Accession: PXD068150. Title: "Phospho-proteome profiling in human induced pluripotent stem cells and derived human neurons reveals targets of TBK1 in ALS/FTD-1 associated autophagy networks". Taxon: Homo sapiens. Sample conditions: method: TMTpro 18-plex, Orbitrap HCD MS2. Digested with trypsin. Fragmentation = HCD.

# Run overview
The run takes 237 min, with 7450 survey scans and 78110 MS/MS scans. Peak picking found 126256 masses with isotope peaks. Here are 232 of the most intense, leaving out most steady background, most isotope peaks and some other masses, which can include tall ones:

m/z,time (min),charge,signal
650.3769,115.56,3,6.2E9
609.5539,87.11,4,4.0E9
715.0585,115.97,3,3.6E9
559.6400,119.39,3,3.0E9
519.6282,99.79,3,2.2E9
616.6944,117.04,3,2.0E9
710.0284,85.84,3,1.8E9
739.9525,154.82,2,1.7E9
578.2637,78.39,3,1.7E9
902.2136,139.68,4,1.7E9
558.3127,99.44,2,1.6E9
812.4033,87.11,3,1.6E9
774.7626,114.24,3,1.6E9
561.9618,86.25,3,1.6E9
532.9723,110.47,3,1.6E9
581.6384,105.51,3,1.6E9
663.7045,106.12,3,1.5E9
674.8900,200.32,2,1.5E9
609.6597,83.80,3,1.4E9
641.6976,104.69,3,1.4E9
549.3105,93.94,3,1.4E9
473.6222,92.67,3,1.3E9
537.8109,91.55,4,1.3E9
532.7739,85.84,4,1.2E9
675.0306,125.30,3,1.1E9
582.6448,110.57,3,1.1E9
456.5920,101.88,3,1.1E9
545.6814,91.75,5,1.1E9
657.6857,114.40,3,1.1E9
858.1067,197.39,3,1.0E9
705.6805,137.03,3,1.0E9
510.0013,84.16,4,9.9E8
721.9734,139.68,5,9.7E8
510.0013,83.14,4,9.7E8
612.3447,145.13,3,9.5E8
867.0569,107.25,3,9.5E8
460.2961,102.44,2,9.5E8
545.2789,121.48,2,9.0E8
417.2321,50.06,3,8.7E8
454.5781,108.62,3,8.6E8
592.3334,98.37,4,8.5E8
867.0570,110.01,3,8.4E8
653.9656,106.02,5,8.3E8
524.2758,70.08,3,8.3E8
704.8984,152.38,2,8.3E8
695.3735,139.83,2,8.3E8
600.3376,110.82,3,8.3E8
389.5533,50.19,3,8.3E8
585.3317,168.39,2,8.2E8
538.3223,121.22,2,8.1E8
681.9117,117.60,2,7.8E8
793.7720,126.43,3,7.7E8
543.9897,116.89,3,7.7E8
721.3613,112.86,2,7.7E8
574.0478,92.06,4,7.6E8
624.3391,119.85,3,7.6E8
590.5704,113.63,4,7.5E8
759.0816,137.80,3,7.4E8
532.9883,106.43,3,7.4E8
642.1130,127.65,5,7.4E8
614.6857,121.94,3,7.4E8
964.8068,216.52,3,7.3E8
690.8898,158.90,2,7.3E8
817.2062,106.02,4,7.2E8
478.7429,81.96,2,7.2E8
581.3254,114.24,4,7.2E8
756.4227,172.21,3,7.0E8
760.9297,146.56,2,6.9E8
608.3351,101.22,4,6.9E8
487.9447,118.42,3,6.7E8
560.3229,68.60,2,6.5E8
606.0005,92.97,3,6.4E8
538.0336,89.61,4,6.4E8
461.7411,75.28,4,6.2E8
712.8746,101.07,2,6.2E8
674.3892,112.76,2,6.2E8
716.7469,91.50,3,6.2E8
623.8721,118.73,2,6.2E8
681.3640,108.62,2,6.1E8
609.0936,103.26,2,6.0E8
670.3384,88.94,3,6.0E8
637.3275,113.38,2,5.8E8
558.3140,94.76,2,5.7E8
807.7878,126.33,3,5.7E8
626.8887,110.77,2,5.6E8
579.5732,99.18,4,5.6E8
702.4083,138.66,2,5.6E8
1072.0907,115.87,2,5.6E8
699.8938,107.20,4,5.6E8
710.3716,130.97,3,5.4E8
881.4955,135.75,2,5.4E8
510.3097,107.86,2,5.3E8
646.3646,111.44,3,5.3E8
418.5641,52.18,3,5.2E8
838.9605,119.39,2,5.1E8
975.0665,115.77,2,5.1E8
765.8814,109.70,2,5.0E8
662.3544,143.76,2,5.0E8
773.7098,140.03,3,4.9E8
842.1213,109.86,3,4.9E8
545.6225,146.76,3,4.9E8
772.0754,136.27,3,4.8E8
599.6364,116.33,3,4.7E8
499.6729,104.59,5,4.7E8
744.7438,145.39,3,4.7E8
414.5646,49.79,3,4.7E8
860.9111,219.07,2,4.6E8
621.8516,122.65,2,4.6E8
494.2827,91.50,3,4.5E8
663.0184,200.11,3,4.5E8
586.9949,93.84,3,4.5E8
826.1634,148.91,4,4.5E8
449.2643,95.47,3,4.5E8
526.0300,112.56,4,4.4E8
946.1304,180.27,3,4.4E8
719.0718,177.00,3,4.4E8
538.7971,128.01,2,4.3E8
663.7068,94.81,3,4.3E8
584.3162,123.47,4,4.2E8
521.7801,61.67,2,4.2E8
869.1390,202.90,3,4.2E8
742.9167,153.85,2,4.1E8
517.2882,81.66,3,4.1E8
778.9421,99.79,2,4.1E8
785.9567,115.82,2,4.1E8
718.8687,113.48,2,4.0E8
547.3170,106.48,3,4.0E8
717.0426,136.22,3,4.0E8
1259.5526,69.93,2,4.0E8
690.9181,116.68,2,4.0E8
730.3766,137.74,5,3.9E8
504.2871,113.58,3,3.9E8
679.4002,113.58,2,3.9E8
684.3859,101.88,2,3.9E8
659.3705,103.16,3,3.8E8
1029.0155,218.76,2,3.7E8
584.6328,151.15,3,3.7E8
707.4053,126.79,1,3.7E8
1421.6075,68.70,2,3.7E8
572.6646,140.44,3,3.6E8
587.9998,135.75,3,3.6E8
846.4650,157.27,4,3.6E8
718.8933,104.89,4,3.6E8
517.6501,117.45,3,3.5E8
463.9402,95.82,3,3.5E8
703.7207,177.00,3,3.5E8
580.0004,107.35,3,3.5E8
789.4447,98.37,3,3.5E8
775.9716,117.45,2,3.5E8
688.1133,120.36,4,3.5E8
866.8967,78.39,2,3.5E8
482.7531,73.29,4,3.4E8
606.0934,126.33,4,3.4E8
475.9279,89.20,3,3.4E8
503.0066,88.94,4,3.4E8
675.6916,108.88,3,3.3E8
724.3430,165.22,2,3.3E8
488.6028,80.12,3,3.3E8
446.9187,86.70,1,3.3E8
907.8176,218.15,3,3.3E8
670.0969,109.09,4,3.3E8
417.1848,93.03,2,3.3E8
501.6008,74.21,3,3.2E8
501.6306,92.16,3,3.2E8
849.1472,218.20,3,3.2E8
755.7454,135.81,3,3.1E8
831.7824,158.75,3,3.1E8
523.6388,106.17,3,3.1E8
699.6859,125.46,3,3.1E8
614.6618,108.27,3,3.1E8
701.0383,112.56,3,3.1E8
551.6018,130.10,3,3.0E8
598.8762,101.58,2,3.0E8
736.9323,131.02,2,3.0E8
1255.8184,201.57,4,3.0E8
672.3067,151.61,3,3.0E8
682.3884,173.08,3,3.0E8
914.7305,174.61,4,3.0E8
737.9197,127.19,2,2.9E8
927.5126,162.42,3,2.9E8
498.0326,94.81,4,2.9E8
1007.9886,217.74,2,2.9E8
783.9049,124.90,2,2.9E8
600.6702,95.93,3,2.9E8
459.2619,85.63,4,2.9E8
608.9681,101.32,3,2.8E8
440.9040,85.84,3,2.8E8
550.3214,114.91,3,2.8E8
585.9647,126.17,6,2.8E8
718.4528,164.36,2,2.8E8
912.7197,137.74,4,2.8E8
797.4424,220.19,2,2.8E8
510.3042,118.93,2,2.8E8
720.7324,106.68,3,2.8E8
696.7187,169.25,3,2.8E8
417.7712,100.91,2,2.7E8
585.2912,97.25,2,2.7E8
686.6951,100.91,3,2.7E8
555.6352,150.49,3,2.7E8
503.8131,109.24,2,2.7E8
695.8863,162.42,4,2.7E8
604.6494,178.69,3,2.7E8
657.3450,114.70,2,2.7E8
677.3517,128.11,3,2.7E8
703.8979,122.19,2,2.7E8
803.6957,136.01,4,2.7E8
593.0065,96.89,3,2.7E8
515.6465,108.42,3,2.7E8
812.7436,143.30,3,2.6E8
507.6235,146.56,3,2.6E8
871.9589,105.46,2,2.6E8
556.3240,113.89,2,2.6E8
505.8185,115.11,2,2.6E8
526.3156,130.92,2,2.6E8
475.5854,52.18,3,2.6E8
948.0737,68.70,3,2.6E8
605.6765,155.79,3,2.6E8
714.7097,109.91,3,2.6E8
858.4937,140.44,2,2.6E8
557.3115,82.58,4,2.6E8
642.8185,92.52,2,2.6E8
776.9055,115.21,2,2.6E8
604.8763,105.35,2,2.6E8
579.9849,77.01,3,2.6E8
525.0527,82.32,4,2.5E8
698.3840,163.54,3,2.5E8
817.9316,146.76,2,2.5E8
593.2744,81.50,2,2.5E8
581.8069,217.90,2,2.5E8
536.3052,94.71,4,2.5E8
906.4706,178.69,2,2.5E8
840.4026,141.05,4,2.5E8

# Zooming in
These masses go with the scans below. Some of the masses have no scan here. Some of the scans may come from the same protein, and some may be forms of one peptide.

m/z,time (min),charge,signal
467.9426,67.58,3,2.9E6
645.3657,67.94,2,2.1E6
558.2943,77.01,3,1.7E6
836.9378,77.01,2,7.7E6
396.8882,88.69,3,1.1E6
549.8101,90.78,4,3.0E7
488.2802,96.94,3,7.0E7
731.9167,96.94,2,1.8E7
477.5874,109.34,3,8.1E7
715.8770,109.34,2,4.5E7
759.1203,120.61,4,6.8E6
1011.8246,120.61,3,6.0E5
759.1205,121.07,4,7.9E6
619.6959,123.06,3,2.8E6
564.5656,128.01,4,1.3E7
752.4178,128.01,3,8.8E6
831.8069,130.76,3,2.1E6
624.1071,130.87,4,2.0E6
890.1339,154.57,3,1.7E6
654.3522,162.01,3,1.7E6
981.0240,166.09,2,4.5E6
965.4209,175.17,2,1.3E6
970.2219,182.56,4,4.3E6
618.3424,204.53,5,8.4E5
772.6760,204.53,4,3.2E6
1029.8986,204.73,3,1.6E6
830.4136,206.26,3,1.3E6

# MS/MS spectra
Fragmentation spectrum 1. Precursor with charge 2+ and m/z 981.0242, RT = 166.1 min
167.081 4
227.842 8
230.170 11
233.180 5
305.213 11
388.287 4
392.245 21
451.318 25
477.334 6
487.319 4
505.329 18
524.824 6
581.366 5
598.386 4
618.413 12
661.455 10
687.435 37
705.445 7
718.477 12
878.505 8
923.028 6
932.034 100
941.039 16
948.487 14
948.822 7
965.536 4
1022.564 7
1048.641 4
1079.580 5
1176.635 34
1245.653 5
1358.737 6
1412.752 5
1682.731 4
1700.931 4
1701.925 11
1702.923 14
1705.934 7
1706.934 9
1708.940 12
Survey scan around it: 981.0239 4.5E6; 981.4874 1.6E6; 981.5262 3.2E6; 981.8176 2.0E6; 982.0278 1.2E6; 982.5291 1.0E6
Peak assignments: 451.318 [y1+]; 661.455 [y3+]; 718.477 [y4+]; 878.505 [y5+]; 965.536 [y6+]; 1022.564 [y7+]; 1079.580 [y8+]; 1176.635 [y9+]; 392.245 [b1+]; 505.329 [b2+]; 618.413 [b3+]; 1245.653 [y10-H3PO4+]; 1358.737 [y11-H3PO4+]; 487.319 [b2-H2O+]; 687.435 [b4-H3PO4+]; 1412.752 [b12-H3PO4+]; 477.334 [a2+]; 932.034 [p-H3PO4++]; 305.213 [intact tag]
Leading candidate: [+304.2071]-SILS[+79.9663]PGGSC[+57.0215]GPIK[+304.2071] (99%)

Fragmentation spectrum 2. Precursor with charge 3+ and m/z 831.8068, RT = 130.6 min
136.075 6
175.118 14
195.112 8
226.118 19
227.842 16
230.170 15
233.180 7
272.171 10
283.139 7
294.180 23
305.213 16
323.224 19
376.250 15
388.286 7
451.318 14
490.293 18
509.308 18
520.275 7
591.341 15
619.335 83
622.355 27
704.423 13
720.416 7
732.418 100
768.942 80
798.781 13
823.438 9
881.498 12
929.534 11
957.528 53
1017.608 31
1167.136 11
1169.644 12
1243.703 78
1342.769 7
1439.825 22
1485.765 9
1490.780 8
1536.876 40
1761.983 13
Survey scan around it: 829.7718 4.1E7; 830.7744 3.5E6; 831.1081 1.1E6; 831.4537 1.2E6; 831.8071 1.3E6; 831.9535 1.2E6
Peak assignments: 175.118 [y1+]; 1017.608 [y7+]; 509.308 [y7++]; 1243.703 [y9+]; 622.355 [y9++]; 1342.769 [y10+]; 1439.825 [y11+]; 720.416 [y11++]; 1536.876 [y12+]; 768.942 [y12++]; 1761.983 [y14+]; 881.498 [y14++]; 376.250 [b1+]; 490.293 [b2+]; 619.335 [b3+]; 732.418 [b4+]; 957.528 [b6+]; 929.534 [y15-NH3++]; 591.341 [a3+]; 704.423 [a4+]; 195.112 [internal PP]; 226.118 [internal PQ]; 283.139 [internal PAN]; 294.180 [internal PPV]; 520.275 [internal PPVPE]; 305.213 [intact tag]
Leading candidate: [+304.2071]-ANELPQPPVPEPANAGK[+304.2071]R (99%)

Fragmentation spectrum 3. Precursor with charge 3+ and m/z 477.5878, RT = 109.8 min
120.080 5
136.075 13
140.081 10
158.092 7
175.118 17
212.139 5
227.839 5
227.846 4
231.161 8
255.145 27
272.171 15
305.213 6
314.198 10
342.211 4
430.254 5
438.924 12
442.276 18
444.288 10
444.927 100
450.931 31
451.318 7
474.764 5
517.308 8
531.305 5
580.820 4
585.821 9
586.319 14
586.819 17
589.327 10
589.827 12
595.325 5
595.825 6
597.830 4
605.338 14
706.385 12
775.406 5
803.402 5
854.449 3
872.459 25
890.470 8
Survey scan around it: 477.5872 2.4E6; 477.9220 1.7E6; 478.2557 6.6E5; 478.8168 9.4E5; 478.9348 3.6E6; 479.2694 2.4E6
Peak assignments: 175.118 [y1+]; 272.171 [y2+]; 442.276 [y4+]; 605.338 [y5+]; 706.385 [y6+]; 231.161 [b1++]; 158.092 [y1-NH3+]; 255.145 [y2-NH3+]; 775.406 [y7-H3PO4+]; 872.459 [y8-H3PO4+]; 314.198 [b3-H3PO4++]; 474.764 [b6-H3PO4++]; 531.305 [b7-H3PO4++]; 444.927 [p-H3PO4+++]; 136.075 [immonium Y]; 305.213 [intact tag]
Leading candidate: [+304.2071]-RPS[+79.9663]TYGIPR (99%)

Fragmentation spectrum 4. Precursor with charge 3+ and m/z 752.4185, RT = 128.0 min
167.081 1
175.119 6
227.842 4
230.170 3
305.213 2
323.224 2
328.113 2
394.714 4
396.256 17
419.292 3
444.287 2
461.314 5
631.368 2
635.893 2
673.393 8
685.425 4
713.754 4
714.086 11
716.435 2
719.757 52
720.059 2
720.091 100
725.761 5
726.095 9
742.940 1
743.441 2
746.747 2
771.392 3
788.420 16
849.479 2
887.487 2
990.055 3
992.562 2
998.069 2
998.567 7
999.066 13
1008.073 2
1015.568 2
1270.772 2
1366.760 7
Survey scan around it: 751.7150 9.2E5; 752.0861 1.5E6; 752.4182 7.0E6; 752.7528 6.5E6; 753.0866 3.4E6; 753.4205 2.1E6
Peak assignments: 175.119 [y1+]; 396.256 [y4++]; 461.314 [b1+]; 673.393 [b3+]; 788.420 [b4+]; 394.714 [b4++]; 887.487 [b5+]; 1270.772 [y9-H3PO4+]; 635.893 [y9-H3PO4++]; 685.425 [y10-H3PO4++]; 742.940 [y11-H3PO4++]; 771.392 [b4-NH3+]; 1366.760 [b10-H3PO4+]; 719.757 [p-H3PO4+++]; 746.747 [p-NH3+++]; 328.113 [internal PDD]; 305.213 [intact tag]; 720.091 [p-H3PO4+++ iso1]; 743.441 [y11-H3PO4++ iso1]
Leading candidate: [+304.2071]-RPDDVPLSLS[+79.9663]PSK[+304.2071]R (75%); else [+304.2071]-RPDDVPLS[+79.9663]LSPSK[+304.2071]R (15%)
These differ only in where the modification sits.

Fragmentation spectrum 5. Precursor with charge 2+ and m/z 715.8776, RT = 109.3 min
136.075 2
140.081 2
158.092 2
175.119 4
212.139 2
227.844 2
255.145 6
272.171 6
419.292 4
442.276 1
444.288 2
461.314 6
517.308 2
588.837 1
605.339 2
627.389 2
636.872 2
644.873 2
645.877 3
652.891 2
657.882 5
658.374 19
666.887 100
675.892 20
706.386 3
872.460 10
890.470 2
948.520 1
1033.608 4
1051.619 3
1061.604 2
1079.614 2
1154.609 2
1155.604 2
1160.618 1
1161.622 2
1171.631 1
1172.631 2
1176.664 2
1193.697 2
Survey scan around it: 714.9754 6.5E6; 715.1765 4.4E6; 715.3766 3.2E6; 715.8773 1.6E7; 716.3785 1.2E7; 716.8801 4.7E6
Same neutral mass as scan 3, at another charge. The peaks in common include that scan's y1+, y2+, y4+, y5+ and y6+.
Peak assignments: 175.119 [y1+]; 272.171 [y2+]; 442.276 [y4+]; 605.339 [y5+]; 706.386 [y6+]; 461.314 [b1+]; 158.092 [y1-NH3+]; 255.145 [y2-NH3+]; 872.460 [y8-H3PO4+]; 627.389 [b3-H3PO4+]; 948.520 [b6-H3PO4+]; 1061.604 [b7-H3PO4+]; 666.887 [p-H3PO4++]; 136.075 [immonium Y]
Leading candidate: [+304.2071]-RPS[+79.9663]TYGIPR (98%)

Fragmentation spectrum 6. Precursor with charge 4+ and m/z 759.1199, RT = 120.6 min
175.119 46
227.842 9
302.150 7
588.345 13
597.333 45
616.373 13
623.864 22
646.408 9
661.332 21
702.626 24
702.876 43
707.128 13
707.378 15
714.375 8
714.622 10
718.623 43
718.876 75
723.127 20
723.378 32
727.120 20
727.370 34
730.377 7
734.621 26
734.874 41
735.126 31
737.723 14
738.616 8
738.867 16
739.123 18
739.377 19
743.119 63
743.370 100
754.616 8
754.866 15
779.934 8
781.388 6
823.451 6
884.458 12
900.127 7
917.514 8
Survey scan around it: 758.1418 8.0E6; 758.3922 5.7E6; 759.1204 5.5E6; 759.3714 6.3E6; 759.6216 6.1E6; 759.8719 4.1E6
Peak assignments: 175.119 [y1+]; 661.332 [y5+]; 588.345 [b8++]; 623.864 [b9++]; 779.934 [b13++]; 823.451 [b14++]; 597.333 [y5-CH4SO+]; 616.373 [b3-NH3+]; 917.514 [b6-NH3+]; 734.621 [p-H3PO4++++]; 743.119 [p-CH4SO++++]; 754.616 [p-H2O++++]; 754.866 [p-NH3++++]; 734.874 [p-H3PO4++++ iso1]; 735.126 [p-H3PO4++++ iso2]; 743.370 [p-CH4SO++++ iso1]
Leading candidate: [+304.2071]-TARPFGIQAPGGTSQM[+15.9949]ERS[+79.9663]PM[+15.9949]LER (85%); else [+304.2071]-TARPFGIQAPGGTS[+79.9663]QM[+15.9949]ERSPM[+15.9949]LER (5%)
These differ only in where the modification sits.

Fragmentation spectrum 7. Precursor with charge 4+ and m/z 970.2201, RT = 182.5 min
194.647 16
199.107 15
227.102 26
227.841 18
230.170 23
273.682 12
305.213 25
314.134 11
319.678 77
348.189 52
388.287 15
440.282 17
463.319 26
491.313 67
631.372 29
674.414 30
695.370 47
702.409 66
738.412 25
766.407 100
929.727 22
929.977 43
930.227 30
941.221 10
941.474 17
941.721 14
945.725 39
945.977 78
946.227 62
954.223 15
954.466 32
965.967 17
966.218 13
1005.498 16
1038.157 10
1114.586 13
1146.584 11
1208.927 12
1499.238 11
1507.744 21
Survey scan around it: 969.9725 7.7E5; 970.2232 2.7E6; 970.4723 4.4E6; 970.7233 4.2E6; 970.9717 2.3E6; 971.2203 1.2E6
Peak assignments: none
Leading candidate: none found

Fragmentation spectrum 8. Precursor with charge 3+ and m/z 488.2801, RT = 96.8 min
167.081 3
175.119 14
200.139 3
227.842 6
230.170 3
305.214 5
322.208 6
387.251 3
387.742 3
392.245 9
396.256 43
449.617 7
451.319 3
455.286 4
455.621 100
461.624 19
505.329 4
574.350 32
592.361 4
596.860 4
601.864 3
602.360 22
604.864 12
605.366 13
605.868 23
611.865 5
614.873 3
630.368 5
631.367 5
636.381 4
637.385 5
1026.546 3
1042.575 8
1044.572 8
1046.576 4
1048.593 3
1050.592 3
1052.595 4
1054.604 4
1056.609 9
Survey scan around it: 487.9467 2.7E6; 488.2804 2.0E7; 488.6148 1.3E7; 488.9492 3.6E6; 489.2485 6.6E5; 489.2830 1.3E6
Peak assignments: 175.119 [y1+]; 396.256 [y4++]; 392.245 [b1+]; 505.329 [b2+]; 387.251 [y4-H2O++]; 387.742 [y4-NH3++]; 574.350 [b3-H3PO4+]; 455.621 [p-H3PO4+++]; 305.214 [intact tag]
Leading candidate: [+304.2071]-SLS[+79.9663]PSK[+304.2071]R (30%); else [+304.2071]-SLSPS[+79.9663]K[+304.2071]R (10%); else other (60%)
These differ only in where the modification sits.

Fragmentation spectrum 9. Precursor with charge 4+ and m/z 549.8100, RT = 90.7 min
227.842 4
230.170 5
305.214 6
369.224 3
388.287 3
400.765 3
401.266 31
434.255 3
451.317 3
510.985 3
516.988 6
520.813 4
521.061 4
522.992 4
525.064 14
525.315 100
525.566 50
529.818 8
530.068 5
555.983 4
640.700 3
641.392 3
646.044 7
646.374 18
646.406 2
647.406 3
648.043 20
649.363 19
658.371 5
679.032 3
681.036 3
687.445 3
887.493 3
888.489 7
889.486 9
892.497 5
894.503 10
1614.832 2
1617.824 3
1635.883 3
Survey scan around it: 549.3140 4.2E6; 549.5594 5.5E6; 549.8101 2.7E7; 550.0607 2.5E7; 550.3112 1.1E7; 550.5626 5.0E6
Peak assignments: 451.317 [y1+]; 401.266 [y4++]; 434.255 [b1+]; 687.445 [y3-NH3+]; 649.363 [b7-H3PO4++]; 525.315 [p-H3PO4++++]; 305.214 [intact tag]; 525.566 [p-H3PO4++++ iso1]
Leading candidate: [+304.2071]-ESTSSK[+304.2071]S[+79.9663]PPRK[+304.2071] (55%); else [+304.2071]-ES[+79.9663]TSSK[+304.2071]SPPRK[+304.2071] (15%); else [+304.2071]-ESTSS[+79.9663]K[+304.2071]SPPRK[+304.2071] (10%); else [+304.2071]-ESTS[+79.9663]SK[+304.2071]SPPRK[+304.2071] (5%); else other (15%)
These differ only in where the modification sits.

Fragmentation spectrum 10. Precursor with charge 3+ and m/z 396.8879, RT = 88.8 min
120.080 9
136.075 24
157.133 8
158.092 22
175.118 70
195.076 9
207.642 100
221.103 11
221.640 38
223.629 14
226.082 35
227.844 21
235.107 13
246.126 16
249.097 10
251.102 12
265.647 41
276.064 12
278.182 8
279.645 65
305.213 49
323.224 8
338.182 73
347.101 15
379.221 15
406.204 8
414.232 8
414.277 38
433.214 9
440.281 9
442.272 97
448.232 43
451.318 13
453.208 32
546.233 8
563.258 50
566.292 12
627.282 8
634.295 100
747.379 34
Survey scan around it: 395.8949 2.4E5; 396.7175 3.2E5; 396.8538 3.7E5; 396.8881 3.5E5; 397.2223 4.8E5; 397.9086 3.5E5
Peak assignments: 175.118 [y1+]; 448.232 [y3+]; 563.258 [y4+]; 634.295 [y5+]; 747.379 [y6+]; 442.272 [b1+]; 221.640 [b1++]; 278.182 [b2++]; 158.092 [y1-NH3+]; 546.233 [y4-NH3+]; 414.277 [a1+]; 276.064 [internal DC[+57.0215]]; 347.101 [internal ADC[+57.0215]]; 305.213 [intact tag]
Leading candidate: [+304.2071]-HLADC[+57.0215]IR (98%)

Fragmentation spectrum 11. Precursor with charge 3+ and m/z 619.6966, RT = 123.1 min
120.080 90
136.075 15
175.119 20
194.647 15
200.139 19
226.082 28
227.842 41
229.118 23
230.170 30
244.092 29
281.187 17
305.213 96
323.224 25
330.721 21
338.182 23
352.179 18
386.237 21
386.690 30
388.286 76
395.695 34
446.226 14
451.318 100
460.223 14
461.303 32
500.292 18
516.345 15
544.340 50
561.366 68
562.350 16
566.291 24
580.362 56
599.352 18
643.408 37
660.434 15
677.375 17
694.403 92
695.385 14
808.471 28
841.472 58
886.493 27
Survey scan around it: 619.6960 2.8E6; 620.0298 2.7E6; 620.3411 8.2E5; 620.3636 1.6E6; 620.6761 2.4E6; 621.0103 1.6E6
Peak assignments: 451.318 [y1+]; 580.362 [y2+]; 694.403 [y3+]; 841.472 [y4+]; 561.366 [b2+]; 281.187 [b2++]; 660.434 [b3+]; 330.721 [b3++]; 562.350 [y2-H2O+]; 677.375 [y3-NH3+]; 544.340 [b2-NH3+]; 643.408 [b3-NH3+]; 386.237 [b4-H2O++]; 886.493 [b5-NH3+]; 500.292 [b6-NH3++]; 226.082 [internal EN-H2O]; 229.118 [internal VE]; 244.092 [internal EN]; 120.080 [immonium F]; 305.213 [intact tag]
Leading candidate: QK[+304.2071]VENLFNEK[+304.2071] (99%)

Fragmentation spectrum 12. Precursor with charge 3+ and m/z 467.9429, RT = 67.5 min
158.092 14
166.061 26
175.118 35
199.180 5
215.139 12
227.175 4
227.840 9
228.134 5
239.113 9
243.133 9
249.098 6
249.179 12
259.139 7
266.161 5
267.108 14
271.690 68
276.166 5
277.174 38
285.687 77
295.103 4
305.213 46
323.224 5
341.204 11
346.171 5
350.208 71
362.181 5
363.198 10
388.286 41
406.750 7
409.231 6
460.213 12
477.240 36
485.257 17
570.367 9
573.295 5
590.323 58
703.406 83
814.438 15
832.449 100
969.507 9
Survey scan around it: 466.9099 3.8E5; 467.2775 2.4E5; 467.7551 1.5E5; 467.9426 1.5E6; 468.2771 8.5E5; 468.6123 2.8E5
Peak assignments: 175.118 [y1+]; 276.166 [y2+]; 363.198 [y3+]; 477.240 [y4+]; 590.323 [y5+]; 703.406 [y6+]; 832.449 [y7+]; 969.507 [y8+]; 485.257 [y8++]; 570.367 [b2+]; 285.687 [b2++]; 350.208 [b3++]; 406.750 [b4++]; 158.092 [y1-NH3+]; 259.139 [y2-NH3+]; 346.171 [y3-NH3+]; 460.213 [y4-NH3+]; 573.295 [y5-NH3+]; 814.438 [y7-H2O+]; 277.174 [b2-NH3++]; 341.204 [b3-H2O++]; 199.180 [internal LL-CO]; 215.139 [internal EL-CO]; 227.175 [internal LL]; 228.134 [internal LN]; 239.113 [internal HE-CO]; 243.133 [internal EL]; 249.098 [internal HE-H2O]; 267.108 [internal HE]; 305.213 [intact tag]
Leading candidate: [+304.2071]-KHELLNSTR (98%)

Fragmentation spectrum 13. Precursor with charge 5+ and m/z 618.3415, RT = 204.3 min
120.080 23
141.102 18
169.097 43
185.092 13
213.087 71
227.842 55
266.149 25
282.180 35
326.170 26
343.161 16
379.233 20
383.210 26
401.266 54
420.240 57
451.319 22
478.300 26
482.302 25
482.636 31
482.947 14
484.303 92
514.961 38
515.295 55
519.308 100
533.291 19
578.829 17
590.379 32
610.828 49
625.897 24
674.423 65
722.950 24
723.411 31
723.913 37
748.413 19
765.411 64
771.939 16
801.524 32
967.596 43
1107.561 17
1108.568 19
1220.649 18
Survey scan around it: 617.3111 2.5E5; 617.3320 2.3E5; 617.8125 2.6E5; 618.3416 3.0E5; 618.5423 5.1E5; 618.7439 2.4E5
Peak assignments: 801.524 [y4+]; 401.266 [y4++]; 533.291 [y6++]; 723.411 [y10++]; 771.939 [y11++]; 514.961 [y11+++]; 420.240 [b1+]; 519.308 [b2+]; 765.411 [b4+]; 1107.561 [b7+]; 1220.649 [b8+]; 967.596 [y6-H3PO4+]; 484.303 [y6-H3PO4++]; 625.897 [y9-H3PO4++]; 674.423 [y10-H3PO4++]; 722.950 [y11-H3PO4++]; 590.379 [a3+]; 141.102 [internal PA-CO]; 169.097 [internal PA]; 185.092 [internal PD-CO]; 213.087 [internal PD]; 266.149 [internal PPA]; 282.180 [internal PAL]; 326.170 [internal LPD]; 343.161 [internal LDN]; 379.233 [internal LPPA]; 478.300 [internal PPALV]; 515.295 [y11+++ iso1]; 723.913 [y10++ iso1]; 1108.568 [b7+ iso1]
Leading candidate: [+304.2071]-DVVM[+15.9949]LDNLPDLPPALVPS[+79.9663]PPK[+304.2071]R (90%)

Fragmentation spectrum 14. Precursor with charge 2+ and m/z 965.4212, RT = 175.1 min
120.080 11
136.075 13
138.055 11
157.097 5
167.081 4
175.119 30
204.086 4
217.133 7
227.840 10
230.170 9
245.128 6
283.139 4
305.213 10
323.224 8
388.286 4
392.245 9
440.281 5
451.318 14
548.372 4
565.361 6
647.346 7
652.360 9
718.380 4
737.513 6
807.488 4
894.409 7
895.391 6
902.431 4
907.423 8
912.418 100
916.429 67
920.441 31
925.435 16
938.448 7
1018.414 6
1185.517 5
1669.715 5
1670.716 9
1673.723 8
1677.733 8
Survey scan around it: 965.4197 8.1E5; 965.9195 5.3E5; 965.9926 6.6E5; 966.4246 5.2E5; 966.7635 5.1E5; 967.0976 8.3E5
Peak assignments: 175.119 [y1+]; 912.418 [y7+]; 1185.517 [y10+]; 392.245 [b1+]; 1018.414 [b6+]; 894.409 [y7-H2O+]; 895.391 [y7-NH3+]; 647.346 [b3-H3PO4+]; 718.380 [b4-H3PO4+]; 920.441 [b6-H3PO4+]; 916.429 [p-H3PO4++]; 217.133 [internal PF-CO]; 245.128 [internal PF]; 120.080 [immonium F]; 136.075 [immonium Y]; 305.213 [intact tag]
Leading candidate: [+304.2071]-SWS[+79.9663]ASDPFYTNDR (90%)

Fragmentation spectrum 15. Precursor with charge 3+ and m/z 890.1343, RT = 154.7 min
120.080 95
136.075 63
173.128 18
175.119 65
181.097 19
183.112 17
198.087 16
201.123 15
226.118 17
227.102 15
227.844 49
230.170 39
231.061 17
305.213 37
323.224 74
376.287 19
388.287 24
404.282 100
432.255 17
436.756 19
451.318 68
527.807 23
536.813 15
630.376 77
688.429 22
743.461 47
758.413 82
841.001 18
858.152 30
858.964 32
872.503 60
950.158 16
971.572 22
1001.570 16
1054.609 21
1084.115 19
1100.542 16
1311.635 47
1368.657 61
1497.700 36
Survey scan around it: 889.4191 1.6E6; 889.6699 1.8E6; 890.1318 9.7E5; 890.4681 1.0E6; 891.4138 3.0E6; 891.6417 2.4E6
Peak assignments: 175.119 [y1+]; 432.255 [y4+]; 758.413 [y7+]; 1100.542 [y10+]; 1311.635 [y12+]; 1368.657 [y13+]; 1497.700 [y14+]; 404.282 [b1+]; 630.376 [b3+]; 743.461 [b4+]; 872.503 [b5+]; 971.572 [b6+]; 1054.609 [b7-H2O+]; 376.287 [a1+]; 173.128 [internal VT-CO]; 183.112 [internal VT-H2O]; 201.123 [internal VT]; 226.118 [internal PQ]; 227.102 [internal PE]; 305.213 [intact tag]
Leading candidate: [+304.2071]-VPEIEVTVEGPNNNNPQTSAVR (99%)

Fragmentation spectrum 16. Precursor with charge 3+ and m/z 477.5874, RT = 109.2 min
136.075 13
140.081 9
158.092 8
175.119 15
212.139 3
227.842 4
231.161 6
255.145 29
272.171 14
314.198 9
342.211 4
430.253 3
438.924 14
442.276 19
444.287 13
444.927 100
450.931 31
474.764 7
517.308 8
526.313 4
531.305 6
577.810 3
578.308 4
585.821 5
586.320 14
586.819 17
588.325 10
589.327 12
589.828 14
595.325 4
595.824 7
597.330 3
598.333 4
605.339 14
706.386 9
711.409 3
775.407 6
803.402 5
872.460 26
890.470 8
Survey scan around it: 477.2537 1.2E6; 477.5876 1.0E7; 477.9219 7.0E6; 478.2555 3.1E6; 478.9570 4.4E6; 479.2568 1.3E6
Same neutral mass as scan 5, at another charge and at about the same time. The peaks in common include that scan's y1+, y2+, y4+, y5+ and y6+.
Peak assignments: 175.119 [y1+]; 272.171 [y2+]; 442.276 [y4+]; 605.339 [y5+]; 706.386 [y6+]; 231.161 [b1++]; 158.092 [y1-NH3+]; 255.145 [y2-NH3+]; 775.407 [y7-H3PO4+]; 872.460 [y8-H3PO4+]; 314.198 [b3-H3PO4++]; 474.764 [b6-H3PO4++]; 531.305 [b7-H3PO4++]; 444.927 [p-H3PO4+++]; 136.075 [immonium Y]
Leading candidate: [+304.2071]-RPS[+79.9663]TYGIPR (99%)

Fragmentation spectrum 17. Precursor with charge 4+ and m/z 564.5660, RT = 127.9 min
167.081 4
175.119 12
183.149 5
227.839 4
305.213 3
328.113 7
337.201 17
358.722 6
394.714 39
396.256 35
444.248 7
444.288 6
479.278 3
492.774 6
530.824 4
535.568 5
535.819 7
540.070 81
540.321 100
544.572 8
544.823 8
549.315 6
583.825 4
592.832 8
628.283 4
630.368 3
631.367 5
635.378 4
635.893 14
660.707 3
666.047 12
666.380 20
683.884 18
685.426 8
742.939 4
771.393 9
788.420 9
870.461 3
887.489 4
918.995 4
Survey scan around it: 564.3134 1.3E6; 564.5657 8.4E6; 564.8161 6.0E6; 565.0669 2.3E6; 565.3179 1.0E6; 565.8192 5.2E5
Peak assignments: 175.119 [y1+]; 396.256 [y4++]; 337.201 [b3++]; 788.420 [b4+]; 394.714 [b4++]; 887.489 [b5+]; 444.248 [b5++]; 492.774 [b6++]; 549.315 [b7++]; 592.832 [b8++]; 530.824 [y7-H3PO4++]; 635.893 [y9-H3PO4++]; 685.426 [y10-H3PO4++]; 742.939 [y11-H3PO4++]; 771.393 [b4-NH3+]; 870.461 [b5-NH3+]; 583.825 [b8-H2O++]; 683.884 [b10-H3PO4++]; 540.070 [p-H3PO4++++]; 328.113 [internal PDD]; 305.213 [intact tag]; 540.321 [p-H3PO4++++ iso1]
Leading candidate: [+304.2071]-RPDDVPLSLS[+79.9663]PSK[+304.2071]R (90%); else [+304.2071]-RPDDVPLS[+79.9663]LSPSK[+304.2071]R (5%)
These differ only in where the modification sits.

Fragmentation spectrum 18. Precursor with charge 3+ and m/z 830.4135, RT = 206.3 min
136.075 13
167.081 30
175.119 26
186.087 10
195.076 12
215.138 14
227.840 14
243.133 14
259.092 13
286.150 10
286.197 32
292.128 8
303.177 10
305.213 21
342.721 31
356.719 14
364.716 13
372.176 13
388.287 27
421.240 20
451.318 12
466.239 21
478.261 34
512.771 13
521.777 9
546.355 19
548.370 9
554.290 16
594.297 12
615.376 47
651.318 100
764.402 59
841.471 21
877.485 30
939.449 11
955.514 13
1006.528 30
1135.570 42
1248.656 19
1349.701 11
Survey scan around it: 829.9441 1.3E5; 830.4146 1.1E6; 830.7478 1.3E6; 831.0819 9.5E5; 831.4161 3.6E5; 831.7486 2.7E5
Peak assignments: 175.119 [y1+]; 303.177 [y2+]; 466.239 [y3+]; 594.297 [y4+]; 651.318 [y5+]; 764.402 [y6+]; 877.485 [y7+]; 1006.528 [y8+]; 1135.570 [y9+]; 1248.656 [y10+]; 1349.701 [y11+]; 546.355 [b2+]; 939.449 [b5+]; 286.150 [y2-NH3+]; 615.376 [b3-H3PO4+]; 356.719 [b4-H3PO4++]; 841.471 [b5-H3PO4+]; 421.240 [b5-H3PO4++]; 955.514 [b6-H3PO4+]; 478.261 [b6-H3PO4++]; 521.777 [b7-H3PO4++]; 186.087 [internal GQ]; 215.138 [internal TL]; 243.133 [internal LE]; 259.092 [internal EE]; 292.128 [internal QY]; 372.176 [internal LEE]; 136.075 [immonium Y]; 305.213 [intact tag]
Leading candidate: [+42.0106]-AK[+304.2071]S[+79.9663]PENSTLEEILGQYQR (99%)

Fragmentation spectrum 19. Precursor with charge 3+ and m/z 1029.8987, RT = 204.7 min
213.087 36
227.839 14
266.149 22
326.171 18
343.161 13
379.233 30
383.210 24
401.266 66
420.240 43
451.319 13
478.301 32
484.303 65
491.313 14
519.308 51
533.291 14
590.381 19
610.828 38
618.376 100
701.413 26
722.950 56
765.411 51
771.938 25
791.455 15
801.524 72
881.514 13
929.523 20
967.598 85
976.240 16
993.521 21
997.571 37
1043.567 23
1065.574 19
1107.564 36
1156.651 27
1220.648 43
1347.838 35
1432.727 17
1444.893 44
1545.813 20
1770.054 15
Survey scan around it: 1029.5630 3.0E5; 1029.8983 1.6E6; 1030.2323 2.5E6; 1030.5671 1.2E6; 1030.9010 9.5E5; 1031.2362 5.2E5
The same neutral mass as scan 13, at another charge and at about the same time. Recurring here: that scan's b2+, b4+, b7+, b8+, y4+, y4++, y6++ and y11++.
Peak assignments: 801.524 [y4+]; 401.266 [y4++]; 1065.574 [y6+]; 533.291 [y6++]; 771.938 [y11++]; 420.240 [b1+]; 519.308 [b2+]; 618.376 [b3+]; 765.411 [b4+]; 993.521 [b6+]; 1107.564 [b7+]; 1220.648 [b8+]; 1432.727 [b10+]; 1545.813 [b11+]; 967.598 [y6-H3PO4+]; 484.303 [y6-H3PO4++]; 1347.838 [y10-H3PO4+]; 1444.893 [y11-H3PO4+]; 722.950 [y11-H3PO4++]; 1770.054 [y14-H3PO4+]; 701.413 [b4-CH4SO+]; 929.523 [b6-CH4SO+]; 1043.567 [b7-CH4SO+]; 1156.651 [b8-CH4SO+]; 491.313 [a2+]; 590.381 [a3+]; 213.087 [internal PD]; 266.149 [internal PPA]; 326.171 [internal LPD]; 343.161 [internal LDN]; 379.233 [internal LPPA]; 478.301 [internal PPALV]
Leading candidate: [+304.2071]-DVVM[+15.9949]LDNLPDLPPALVPS[+79.9663]PPK[+304.2071]R (99%)

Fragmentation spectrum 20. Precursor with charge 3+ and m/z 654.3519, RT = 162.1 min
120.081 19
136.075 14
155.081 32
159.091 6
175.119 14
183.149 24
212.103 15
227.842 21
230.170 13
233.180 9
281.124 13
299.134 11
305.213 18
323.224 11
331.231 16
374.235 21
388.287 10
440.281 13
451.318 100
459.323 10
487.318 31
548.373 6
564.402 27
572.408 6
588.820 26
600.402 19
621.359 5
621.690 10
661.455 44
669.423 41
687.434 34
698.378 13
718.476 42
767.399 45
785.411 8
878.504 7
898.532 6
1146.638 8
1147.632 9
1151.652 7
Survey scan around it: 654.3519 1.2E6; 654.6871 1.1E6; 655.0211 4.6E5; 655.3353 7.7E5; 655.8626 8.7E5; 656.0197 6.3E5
Same neutral mass as scan 1, at another charge, but 4 min earlier. A modification may sit on another residue here, which would move the fragments between the two sites. The peaks in common include that scan's y1+, y3+, y4+ and y5+.
Peak assignments: 451.318 [y1+]; 564.402 [y2+]; 661.455 [y3+]; 331.231 [y3++]; 718.476 [y4+]; 878.504 [y5+]; 588.820 [y9++]; 698.378 [b3+]; 785.411 [b4+]; 487.318 [b2-H3PO4+]; 600.402 [b3-H3PO4+]; 687.434 [b4-H3PO4+]; 767.399 [b4-H2O+]; 898.532 [b7-H3PO4+]; 621.690 [p-H3PO4+++]; 155.081 [internal PG]; 212.103 [internal PGG]; 299.134 [internal SPGG]; 305.213 [intact tag]
Leading candidate: [+304.2071]-S[+79.9663]ILSPGGSC[+57.0215]GPIK[+304.2071] (99%)

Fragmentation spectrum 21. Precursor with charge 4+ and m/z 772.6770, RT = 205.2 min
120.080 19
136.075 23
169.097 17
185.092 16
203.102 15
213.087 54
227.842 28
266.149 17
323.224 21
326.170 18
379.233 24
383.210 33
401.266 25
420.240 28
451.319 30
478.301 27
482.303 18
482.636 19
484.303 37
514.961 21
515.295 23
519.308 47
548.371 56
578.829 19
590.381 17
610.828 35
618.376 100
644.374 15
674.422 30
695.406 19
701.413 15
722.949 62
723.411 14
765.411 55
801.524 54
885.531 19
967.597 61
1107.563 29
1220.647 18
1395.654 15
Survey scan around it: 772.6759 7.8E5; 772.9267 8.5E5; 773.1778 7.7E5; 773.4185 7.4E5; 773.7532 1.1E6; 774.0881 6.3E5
The same neutral mass as scan 19, in a different charge state. Shared peaks include scan 19's b1+, b2+, b3+, b4+, b7+, b8+, y4+ and y4++.
Peak assignments: 801.524 [y4+]; 401.266 [y4++]; 723.411 [y10++]; 514.961 [y11+++]; 420.240 [b1+]; 519.308 [b2+]; 618.376 [b3+]; 765.411 [b4+]; 1107.563 [b7+]; 1220.647 [b8+]; 967.597 [y6-H3PO4+]; 484.303 [y6-H3PO4++]; 674.422 [y10-H3PO4++]; 722.949 [y11-H3PO4++]; 885.531 [y14-H3PO4++]; 701.413 [b4-CH4SO+]; 590.381 [a3+]; 169.097 [internal PA]; 185.092 [internal PD-CO]; 213.087 [internal PD]; 266.149 [internal PPA]; 326.170 [internal LPD]; 379.233 [internal LPPA]; 478.301 [internal PPALV]; 515.295 [y11+++ iso1]
Leading candidate: [+304.2071]-DVVM[+15.9949]LDNLPDLPPALVPS[+79.9663]PPK[+304.2071]R (90%)

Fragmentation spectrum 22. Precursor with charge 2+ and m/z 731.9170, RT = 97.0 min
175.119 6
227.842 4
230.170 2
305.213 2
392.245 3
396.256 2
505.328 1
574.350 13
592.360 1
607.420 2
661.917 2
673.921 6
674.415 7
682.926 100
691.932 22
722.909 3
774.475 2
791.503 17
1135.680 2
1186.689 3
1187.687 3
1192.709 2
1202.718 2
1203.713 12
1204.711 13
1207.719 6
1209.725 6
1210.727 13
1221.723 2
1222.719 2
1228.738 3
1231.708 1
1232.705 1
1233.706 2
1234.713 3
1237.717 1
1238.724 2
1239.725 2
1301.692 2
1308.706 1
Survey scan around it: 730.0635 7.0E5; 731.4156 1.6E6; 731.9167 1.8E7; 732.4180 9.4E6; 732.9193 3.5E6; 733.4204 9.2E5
Peak assignments: 175.119 [y1+]; 607.420 [y2+]; 791.503 [y4+]; 396.256 [y4++]; 392.245 [b1+]; 505.328 [b2+]; 774.475 [y4-NH3+]; 574.350 [b3-H3PO4+]; 682.926 [p-H3PO4++]; 722.909 [p-H2O++]; 305.213 [intact tag]
Leading candidate: [+304.2071]-SLS[+79.9663]PSK[+304.2071]R (75%); else other (25%)

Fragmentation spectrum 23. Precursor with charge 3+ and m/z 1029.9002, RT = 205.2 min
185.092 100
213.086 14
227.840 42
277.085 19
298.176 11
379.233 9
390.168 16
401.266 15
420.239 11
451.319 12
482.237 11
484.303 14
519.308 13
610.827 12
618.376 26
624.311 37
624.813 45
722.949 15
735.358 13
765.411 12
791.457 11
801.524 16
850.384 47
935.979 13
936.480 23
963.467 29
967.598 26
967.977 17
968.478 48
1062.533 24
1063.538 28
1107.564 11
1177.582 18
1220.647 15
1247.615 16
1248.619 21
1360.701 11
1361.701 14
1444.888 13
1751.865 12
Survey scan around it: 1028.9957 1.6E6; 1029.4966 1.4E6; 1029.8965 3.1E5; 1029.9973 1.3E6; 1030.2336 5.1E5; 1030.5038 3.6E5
The same neutral mass as scan 21, at another charge and at about the same time. Recurring here: that scan's b1+, b2+, b3+, b4+, b7+, b8+, y4+ and y4++.
Peak assignments: 801.524 [y4+]; 401.266 [y4++]; 420.239 [b1+]; 519.308 [b2+]; 618.376 [b3+]; 765.411 [b4+]; 1107.564 [b7+]; 1220.647 [b8+]; 967.598 [y6-H3PO4+]; 484.303 [y6-H3PO4++]; 1444.888 [y11-H3PO4+]; 722.949 [y11-H3PO4++]; 379.233 [internal LPPA]
Leading candidate: [+304.2071]-DVVM[+15.9949]LDNLPDLPPALVPS[+79.9663]PPK[+304.2071]R (90%)

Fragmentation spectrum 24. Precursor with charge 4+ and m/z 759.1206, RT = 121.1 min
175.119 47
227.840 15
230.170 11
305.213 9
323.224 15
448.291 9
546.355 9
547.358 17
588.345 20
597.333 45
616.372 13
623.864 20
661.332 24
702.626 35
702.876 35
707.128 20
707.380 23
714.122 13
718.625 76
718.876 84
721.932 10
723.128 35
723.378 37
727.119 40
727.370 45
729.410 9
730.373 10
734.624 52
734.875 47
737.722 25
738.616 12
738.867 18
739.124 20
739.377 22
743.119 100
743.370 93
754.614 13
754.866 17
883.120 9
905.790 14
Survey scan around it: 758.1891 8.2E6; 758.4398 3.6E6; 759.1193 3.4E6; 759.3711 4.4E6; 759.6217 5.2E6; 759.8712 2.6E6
Peak assignments: 175.119 [y1+]; 661.332 [y5+]; 588.345 [b8++]; 623.864 [b9++]; 729.410 [b12++]; 597.333 [y5-CH4SO+]; 616.372 [b3-NH3+]; 734.624 [p-H3PO4++++]; 743.119 [p-CH4SO++++]; 754.614 [p-H2O++++]; 754.866 [p-NH3++++]; 305.213 [intact tag]; 734.875 [p-H3PO4++++ iso1]; 743.370 [p-CH4SO++++ iso1]
Leading candidate: [+304.2071]-TARPFGIQAPGGTSQM[+15.9949]ERS[+79.9663]PM[+15.9949]LER (45%); else [+304.2071]-TARPFGIQAPGGTS[+79.9663]QM[+15.9949]ERSPM[+15.9949]LER (10%); else other (45%)
These differ only in where the modification sits.

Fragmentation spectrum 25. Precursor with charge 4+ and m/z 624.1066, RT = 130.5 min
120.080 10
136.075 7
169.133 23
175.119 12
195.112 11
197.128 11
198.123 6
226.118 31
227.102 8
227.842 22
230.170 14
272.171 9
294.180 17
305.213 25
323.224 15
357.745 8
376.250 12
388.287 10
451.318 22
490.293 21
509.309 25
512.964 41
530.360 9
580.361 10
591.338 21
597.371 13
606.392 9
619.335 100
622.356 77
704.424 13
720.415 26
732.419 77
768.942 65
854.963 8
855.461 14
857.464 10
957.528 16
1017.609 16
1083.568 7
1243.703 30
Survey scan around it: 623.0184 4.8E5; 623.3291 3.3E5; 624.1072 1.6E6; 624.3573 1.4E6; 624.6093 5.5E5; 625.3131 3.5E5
The same neutral mass as scan 2, at another charge and at about the same time. Shared peaks include scan 2's b6+, y1+, y7+, y7++, y9+, y9++, y11++ and y12++.
Peak assignments: 175.119 [y1+]; 1017.609 [y7+]; 509.309 [y7++]; 1243.703 [y9+]; 622.356 [y9++]; 720.415 [y11++]; 768.942 [y12++]; 512.964 [y12+++]; 376.250 [b1+]; 490.293 [b2+]; 619.335 [b3+]; 732.419 [b4+]; 957.528 [b6+]; 591.338 [a3+]; 704.424 [a4+]; 169.133 [internal PV-CO]; 195.112 [internal PP]; 197.128 [internal PV]; 198.123 [internal PQ-CO]; 226.118 [internal PQ]; 227.102 [internal PE]; 294.180 [internal PPV]; 305.213 [intact tag]
Leading candidate: [+304.2071]-ANELPQPPVPEPANAGK[+304.2071]R (99%)

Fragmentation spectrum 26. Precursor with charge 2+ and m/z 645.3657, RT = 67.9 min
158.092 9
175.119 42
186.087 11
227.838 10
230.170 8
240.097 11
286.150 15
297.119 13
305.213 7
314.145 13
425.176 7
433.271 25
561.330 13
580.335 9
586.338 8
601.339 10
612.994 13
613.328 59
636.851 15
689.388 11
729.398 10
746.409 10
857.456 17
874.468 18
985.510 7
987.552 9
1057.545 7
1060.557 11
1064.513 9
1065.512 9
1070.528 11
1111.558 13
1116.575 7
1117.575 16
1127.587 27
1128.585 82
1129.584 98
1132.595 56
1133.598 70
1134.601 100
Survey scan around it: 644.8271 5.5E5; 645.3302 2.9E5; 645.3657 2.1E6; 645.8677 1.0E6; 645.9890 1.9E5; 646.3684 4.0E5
Peak assignments: 175.119 [y1+]; 601.339 [y5+]; 729.398 [y6+]; 857.456 [y7+]; 433.271 [b1+]; 561.330 [b2+]; 689.388 [b3+]; 746.409 [b4+]; 874.468 [b5+]; 987.552 [b6+]; 158.092 [y1-NH3+]; 286.150 [y2-NH3+]; 636.851 [p-NH3++]; 314.145 [internal QQG]; 305.213 [intact tag]
Leading candidate: [+304.2071]-QQQGQLQR (99%)

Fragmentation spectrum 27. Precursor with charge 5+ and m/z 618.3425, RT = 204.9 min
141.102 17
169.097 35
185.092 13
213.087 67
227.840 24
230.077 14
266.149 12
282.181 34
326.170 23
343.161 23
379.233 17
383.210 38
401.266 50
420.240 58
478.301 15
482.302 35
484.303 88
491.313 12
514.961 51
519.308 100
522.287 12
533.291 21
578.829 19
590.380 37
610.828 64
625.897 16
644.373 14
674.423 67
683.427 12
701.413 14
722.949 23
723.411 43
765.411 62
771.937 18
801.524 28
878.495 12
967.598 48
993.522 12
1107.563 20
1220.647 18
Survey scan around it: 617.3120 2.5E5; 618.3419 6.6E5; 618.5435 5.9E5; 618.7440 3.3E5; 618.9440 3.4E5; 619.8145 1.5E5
Same neutral mass as scan 19, at another charge and at about the same time. Recurring here: that scan's b4+, b6+, b7+, b8+, y4+, y4++, y6++ and y11++.
Peak assignments: 801.524 [y4+]; 401.266 [y4++]; 533.291 [y6++]; 723.411 [y10++]; 771.937 [y11++]; 514.961 [y11+++]; 420.240 [b1+]; 519.308 [b2+]; 765.411 [b4+]; 878.495 [b5+]; 993.522 [b6+]; 1107.563 [b7+]; 1220.647 [b8+]; 967.598 [y6-H3PO4+]; 484.303 [y6-H3PO4++]; 625.897 [y9-H3PO4++]; 674.423 [y10-H3PO4++]; 722.949 [y11-H3PO4++]; 701.413 [b4-CH4SO+]; 491.313 [a2+]; 590.380 [a3+]; 141.102 [internal PA-CO]; 169.097 [internal PA]; 185.092 [internal PD-CO]; 213.087 [internal PD]; 230.077 [internal DN]; 266.149 [internal PPA]; 282.181 [internal PAL]; 326.170 [internal LPD]; 343.161 [internal LDN]; 379.233 [internal LPPA]; 478.301 [internal PPALV]
Leading candidate: [+304.2071]-DVVM[+15.9949]LDNLPDLPPALVPS[+79.9663]PPK[+304.2071]R (99%)

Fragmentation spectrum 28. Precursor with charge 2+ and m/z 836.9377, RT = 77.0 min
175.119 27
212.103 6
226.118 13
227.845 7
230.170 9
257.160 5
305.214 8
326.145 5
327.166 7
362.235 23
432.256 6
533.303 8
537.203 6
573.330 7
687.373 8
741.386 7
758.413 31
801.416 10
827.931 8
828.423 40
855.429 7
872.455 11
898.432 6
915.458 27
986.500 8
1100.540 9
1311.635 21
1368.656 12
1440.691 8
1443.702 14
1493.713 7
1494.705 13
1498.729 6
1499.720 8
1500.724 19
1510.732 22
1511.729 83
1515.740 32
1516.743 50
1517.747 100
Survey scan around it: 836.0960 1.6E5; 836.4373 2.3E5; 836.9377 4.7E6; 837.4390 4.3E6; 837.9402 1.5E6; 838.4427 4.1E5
Against scan 15, this peptide measures about 995.52 Da lighter. Shared peaks include scan 15's y1+, y4+, y7+, y10+ and y12+.
Peak assignments: 175.119 [y1+]; 432.256 [y4+]; 533.303 [y5+]; 758.413 [y7+]; 872.455 [y8+]; 986.500 [y9+]; 1100.540 [y10+]; 1311.635 [y12+]; 362.235 [b1+]; 573.330 [b3+]; 687.373 [b4+]; 801.416 [b5+]; 915.458 [b6+]; 257.160 [y2-NH3+]; 741.386 [y7-NH3+]; 855.429 [y8-NH3+]; 898.432 [b6-NH3+]; 827.931 [p-H2O++]; 828.423 [p-NH3++]; 326.145 [internal PNN]; 327.166 [internal PQT]; 305.214 [intact tag]
Leading candidate: [+304.2071]-GPNNNNPQTSAVR (99%)

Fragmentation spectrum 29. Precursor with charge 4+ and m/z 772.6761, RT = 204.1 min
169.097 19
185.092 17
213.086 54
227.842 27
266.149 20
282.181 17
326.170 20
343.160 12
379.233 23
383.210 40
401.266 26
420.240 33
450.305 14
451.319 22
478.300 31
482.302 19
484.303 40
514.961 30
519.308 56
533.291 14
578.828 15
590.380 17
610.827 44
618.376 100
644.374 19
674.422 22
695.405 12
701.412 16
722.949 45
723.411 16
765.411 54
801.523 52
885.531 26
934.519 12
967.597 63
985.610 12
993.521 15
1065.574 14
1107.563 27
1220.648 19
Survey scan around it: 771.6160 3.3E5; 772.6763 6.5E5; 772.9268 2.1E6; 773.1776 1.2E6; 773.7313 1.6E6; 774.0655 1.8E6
Same neutral mass as scan 27, in a different charge state. Shared peaks include scan 27's b6+, b7+, b8+, y4+, y4++, y6++, y10++ and y11+++.
Peak assignments: 801.523 [y4+]; 401.266 [y4++]; 1065.574 [y6+]; 533.291 [y6++]; 723.411 [y10++]; 514.961 [y11+++]; 934.519 [y14++]; 420.240 [b1+]; 519.308 [b2+]; 618.376 [b3+]; 765.411 [b4+]; 993.521 [b6+]; 1107.563 [b7+]; 1220.648 [b8+]; 967.597 [y6-H3PO4+]; 484.303 [y6-H3PO4++]; 674.422 [y10-H3PO4++]; 722.949 [y11-H3PO4++]; 885.531 [y14-H3PO4++]; 701.412 [b4-CH4SO+]; 590.380 [a3+]; 169.097 [internal PA]; 185.092 [internal PD-CO]; 213.086 [internal PD]; 266.149 [internal PPA]; 282.181 [internal PAL]; 326.170 [internal LPD]; 343.160 [internal LDN]; 379.233 [internal LPPA]; 478.300 [internal PPALV]
Leading candidate: [+304.2071]-DVVM[+15.9949]LDNLPDLPPALVPS[+79.9663]PPK[+304.2071]R (99%)

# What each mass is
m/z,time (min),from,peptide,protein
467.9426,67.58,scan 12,[+304.2071]-KHELLNSTR,GTF2I
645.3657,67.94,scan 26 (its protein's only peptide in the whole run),[+304.2071]-QQQGQLQR,KIF7 (rests on one peptide)
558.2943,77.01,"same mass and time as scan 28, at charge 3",[+304.2071]-GPNNNNPQTSAVR,GTF2I
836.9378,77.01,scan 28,[+304.2071]-GPNNNNPQTSAVR,GTF2I
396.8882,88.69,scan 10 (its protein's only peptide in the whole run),[+304.2071]-HLADC[+57.0215]IR,USP34 (rests on one peptide)
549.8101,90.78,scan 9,[+304.2071]-ESTSSK[+304.2071]S[+79.9663]PPRK[+304.2071] (site uncertain),GTF2I
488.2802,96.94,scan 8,[+304.2071]-SLS[+79.9663]PSK[+304.2071]R (only a guess),"LRWD1 (or a close relative), if the peptide is right"
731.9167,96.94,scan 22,[+304.2071]-SLS[+79.9663]PSK[+304.2071]R (uncertain),"LRWD1 (or a close relative), if the peptide is right"
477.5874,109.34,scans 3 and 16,[+304.2071]-RPS[+79.9663]TYGIPR,GTF2I
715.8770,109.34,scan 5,[+304.2071]-RPS[+79.9663]TYGIPR,GTF2I
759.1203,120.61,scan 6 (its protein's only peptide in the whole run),[+304.2071]-TARPFGIQAPGGTSQM[+15.9949]ERS[+79.9663]PM[+15.9949]LER (site uncertain),SYNPO (rests on one peptide)
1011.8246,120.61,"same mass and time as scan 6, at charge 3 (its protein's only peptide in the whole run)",[+304.2071]-TARPFGIQAPGGTSQM[+15.9949]ERS[+79.9663]PM[+15.9949]LER (site uncertain),SYNPO (rests on one peptide)
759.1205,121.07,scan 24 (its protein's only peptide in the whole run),[+304.2071]-TARPFGIQAPGGTSQM[+15.9949]ERS[+79.9663]PM[+15.9949]LER (only a guess),"SYNPO, if the peptide is right (rests on one peptide)"
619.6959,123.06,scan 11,QK[+304.2071]VENLFNEK[+304.2071],GTF2I
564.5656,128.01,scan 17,[+304.2071]-RPDDVPLSLS[+79.9663]PSK[+304.2071]R (site uncertain),LRWD1
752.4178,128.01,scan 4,[+304.2071]-RPDDVPLSLS[+79.9663]PSK[+304.2071]R (site uncertain),LRWD1
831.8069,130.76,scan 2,[+304.2071]-ANELPQPPVPEPANAGK[+304.2071]R,GTF2I
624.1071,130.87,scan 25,[+304.2071]-ANELPQPPVPEPANAGK[+304.2071]R,GTF2I
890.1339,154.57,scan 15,[+304.2071]-VPEIEVTVEGPNNNNPQTSAVR,GTF2I
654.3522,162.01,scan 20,[+304.2071]-S[+79.9663]ILSPGGSC[+57.0215]GPIK[+304.2071],GTF2I
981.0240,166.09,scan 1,[+304.2071]-SILS[+79.9663]PGGSC[+57.0215]GPIK[+304.2071],GTF2I
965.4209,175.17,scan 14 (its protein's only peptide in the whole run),[+304.2071]-SWS[+79.9663]ASDPFYTNDR,ATP11B (rests on one peptide)
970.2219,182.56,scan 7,unlabelled,-
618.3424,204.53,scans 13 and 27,[+304.2071]-DVVM[+15.9949]LDNLPDLPPALVPS[+79.9663]PPK[+304.2071]R,RPAP1
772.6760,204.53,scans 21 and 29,[+304.2071]-DVVM[+15.9949]LDNLPDLPPALVPS[+79.9663]PPK[+304.2071]R,RPAP1
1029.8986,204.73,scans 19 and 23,[+304.2071]-DVVM[+15.9949]LDNLPDLPPALVPS[+79.9663]PPK[+304.2071]R,RPAP1
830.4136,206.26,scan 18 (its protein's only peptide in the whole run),[+42.0106]-AK[+304.2071]S[+79.9663]PENSTLEEILGQYQR,SDCCAG8 (rests on one peptide)

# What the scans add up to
- Scans 1, 2, 3, 5, 9, 11, 12, 15, 16, 20, 25 and 28: 8 peptides of General transcription factor II-I (GTF2I, P78347). These scans cover residues 207-219, 327-344, 410-418, 435-443, 681-702, 735-744 and 817-827 of its 998 residues.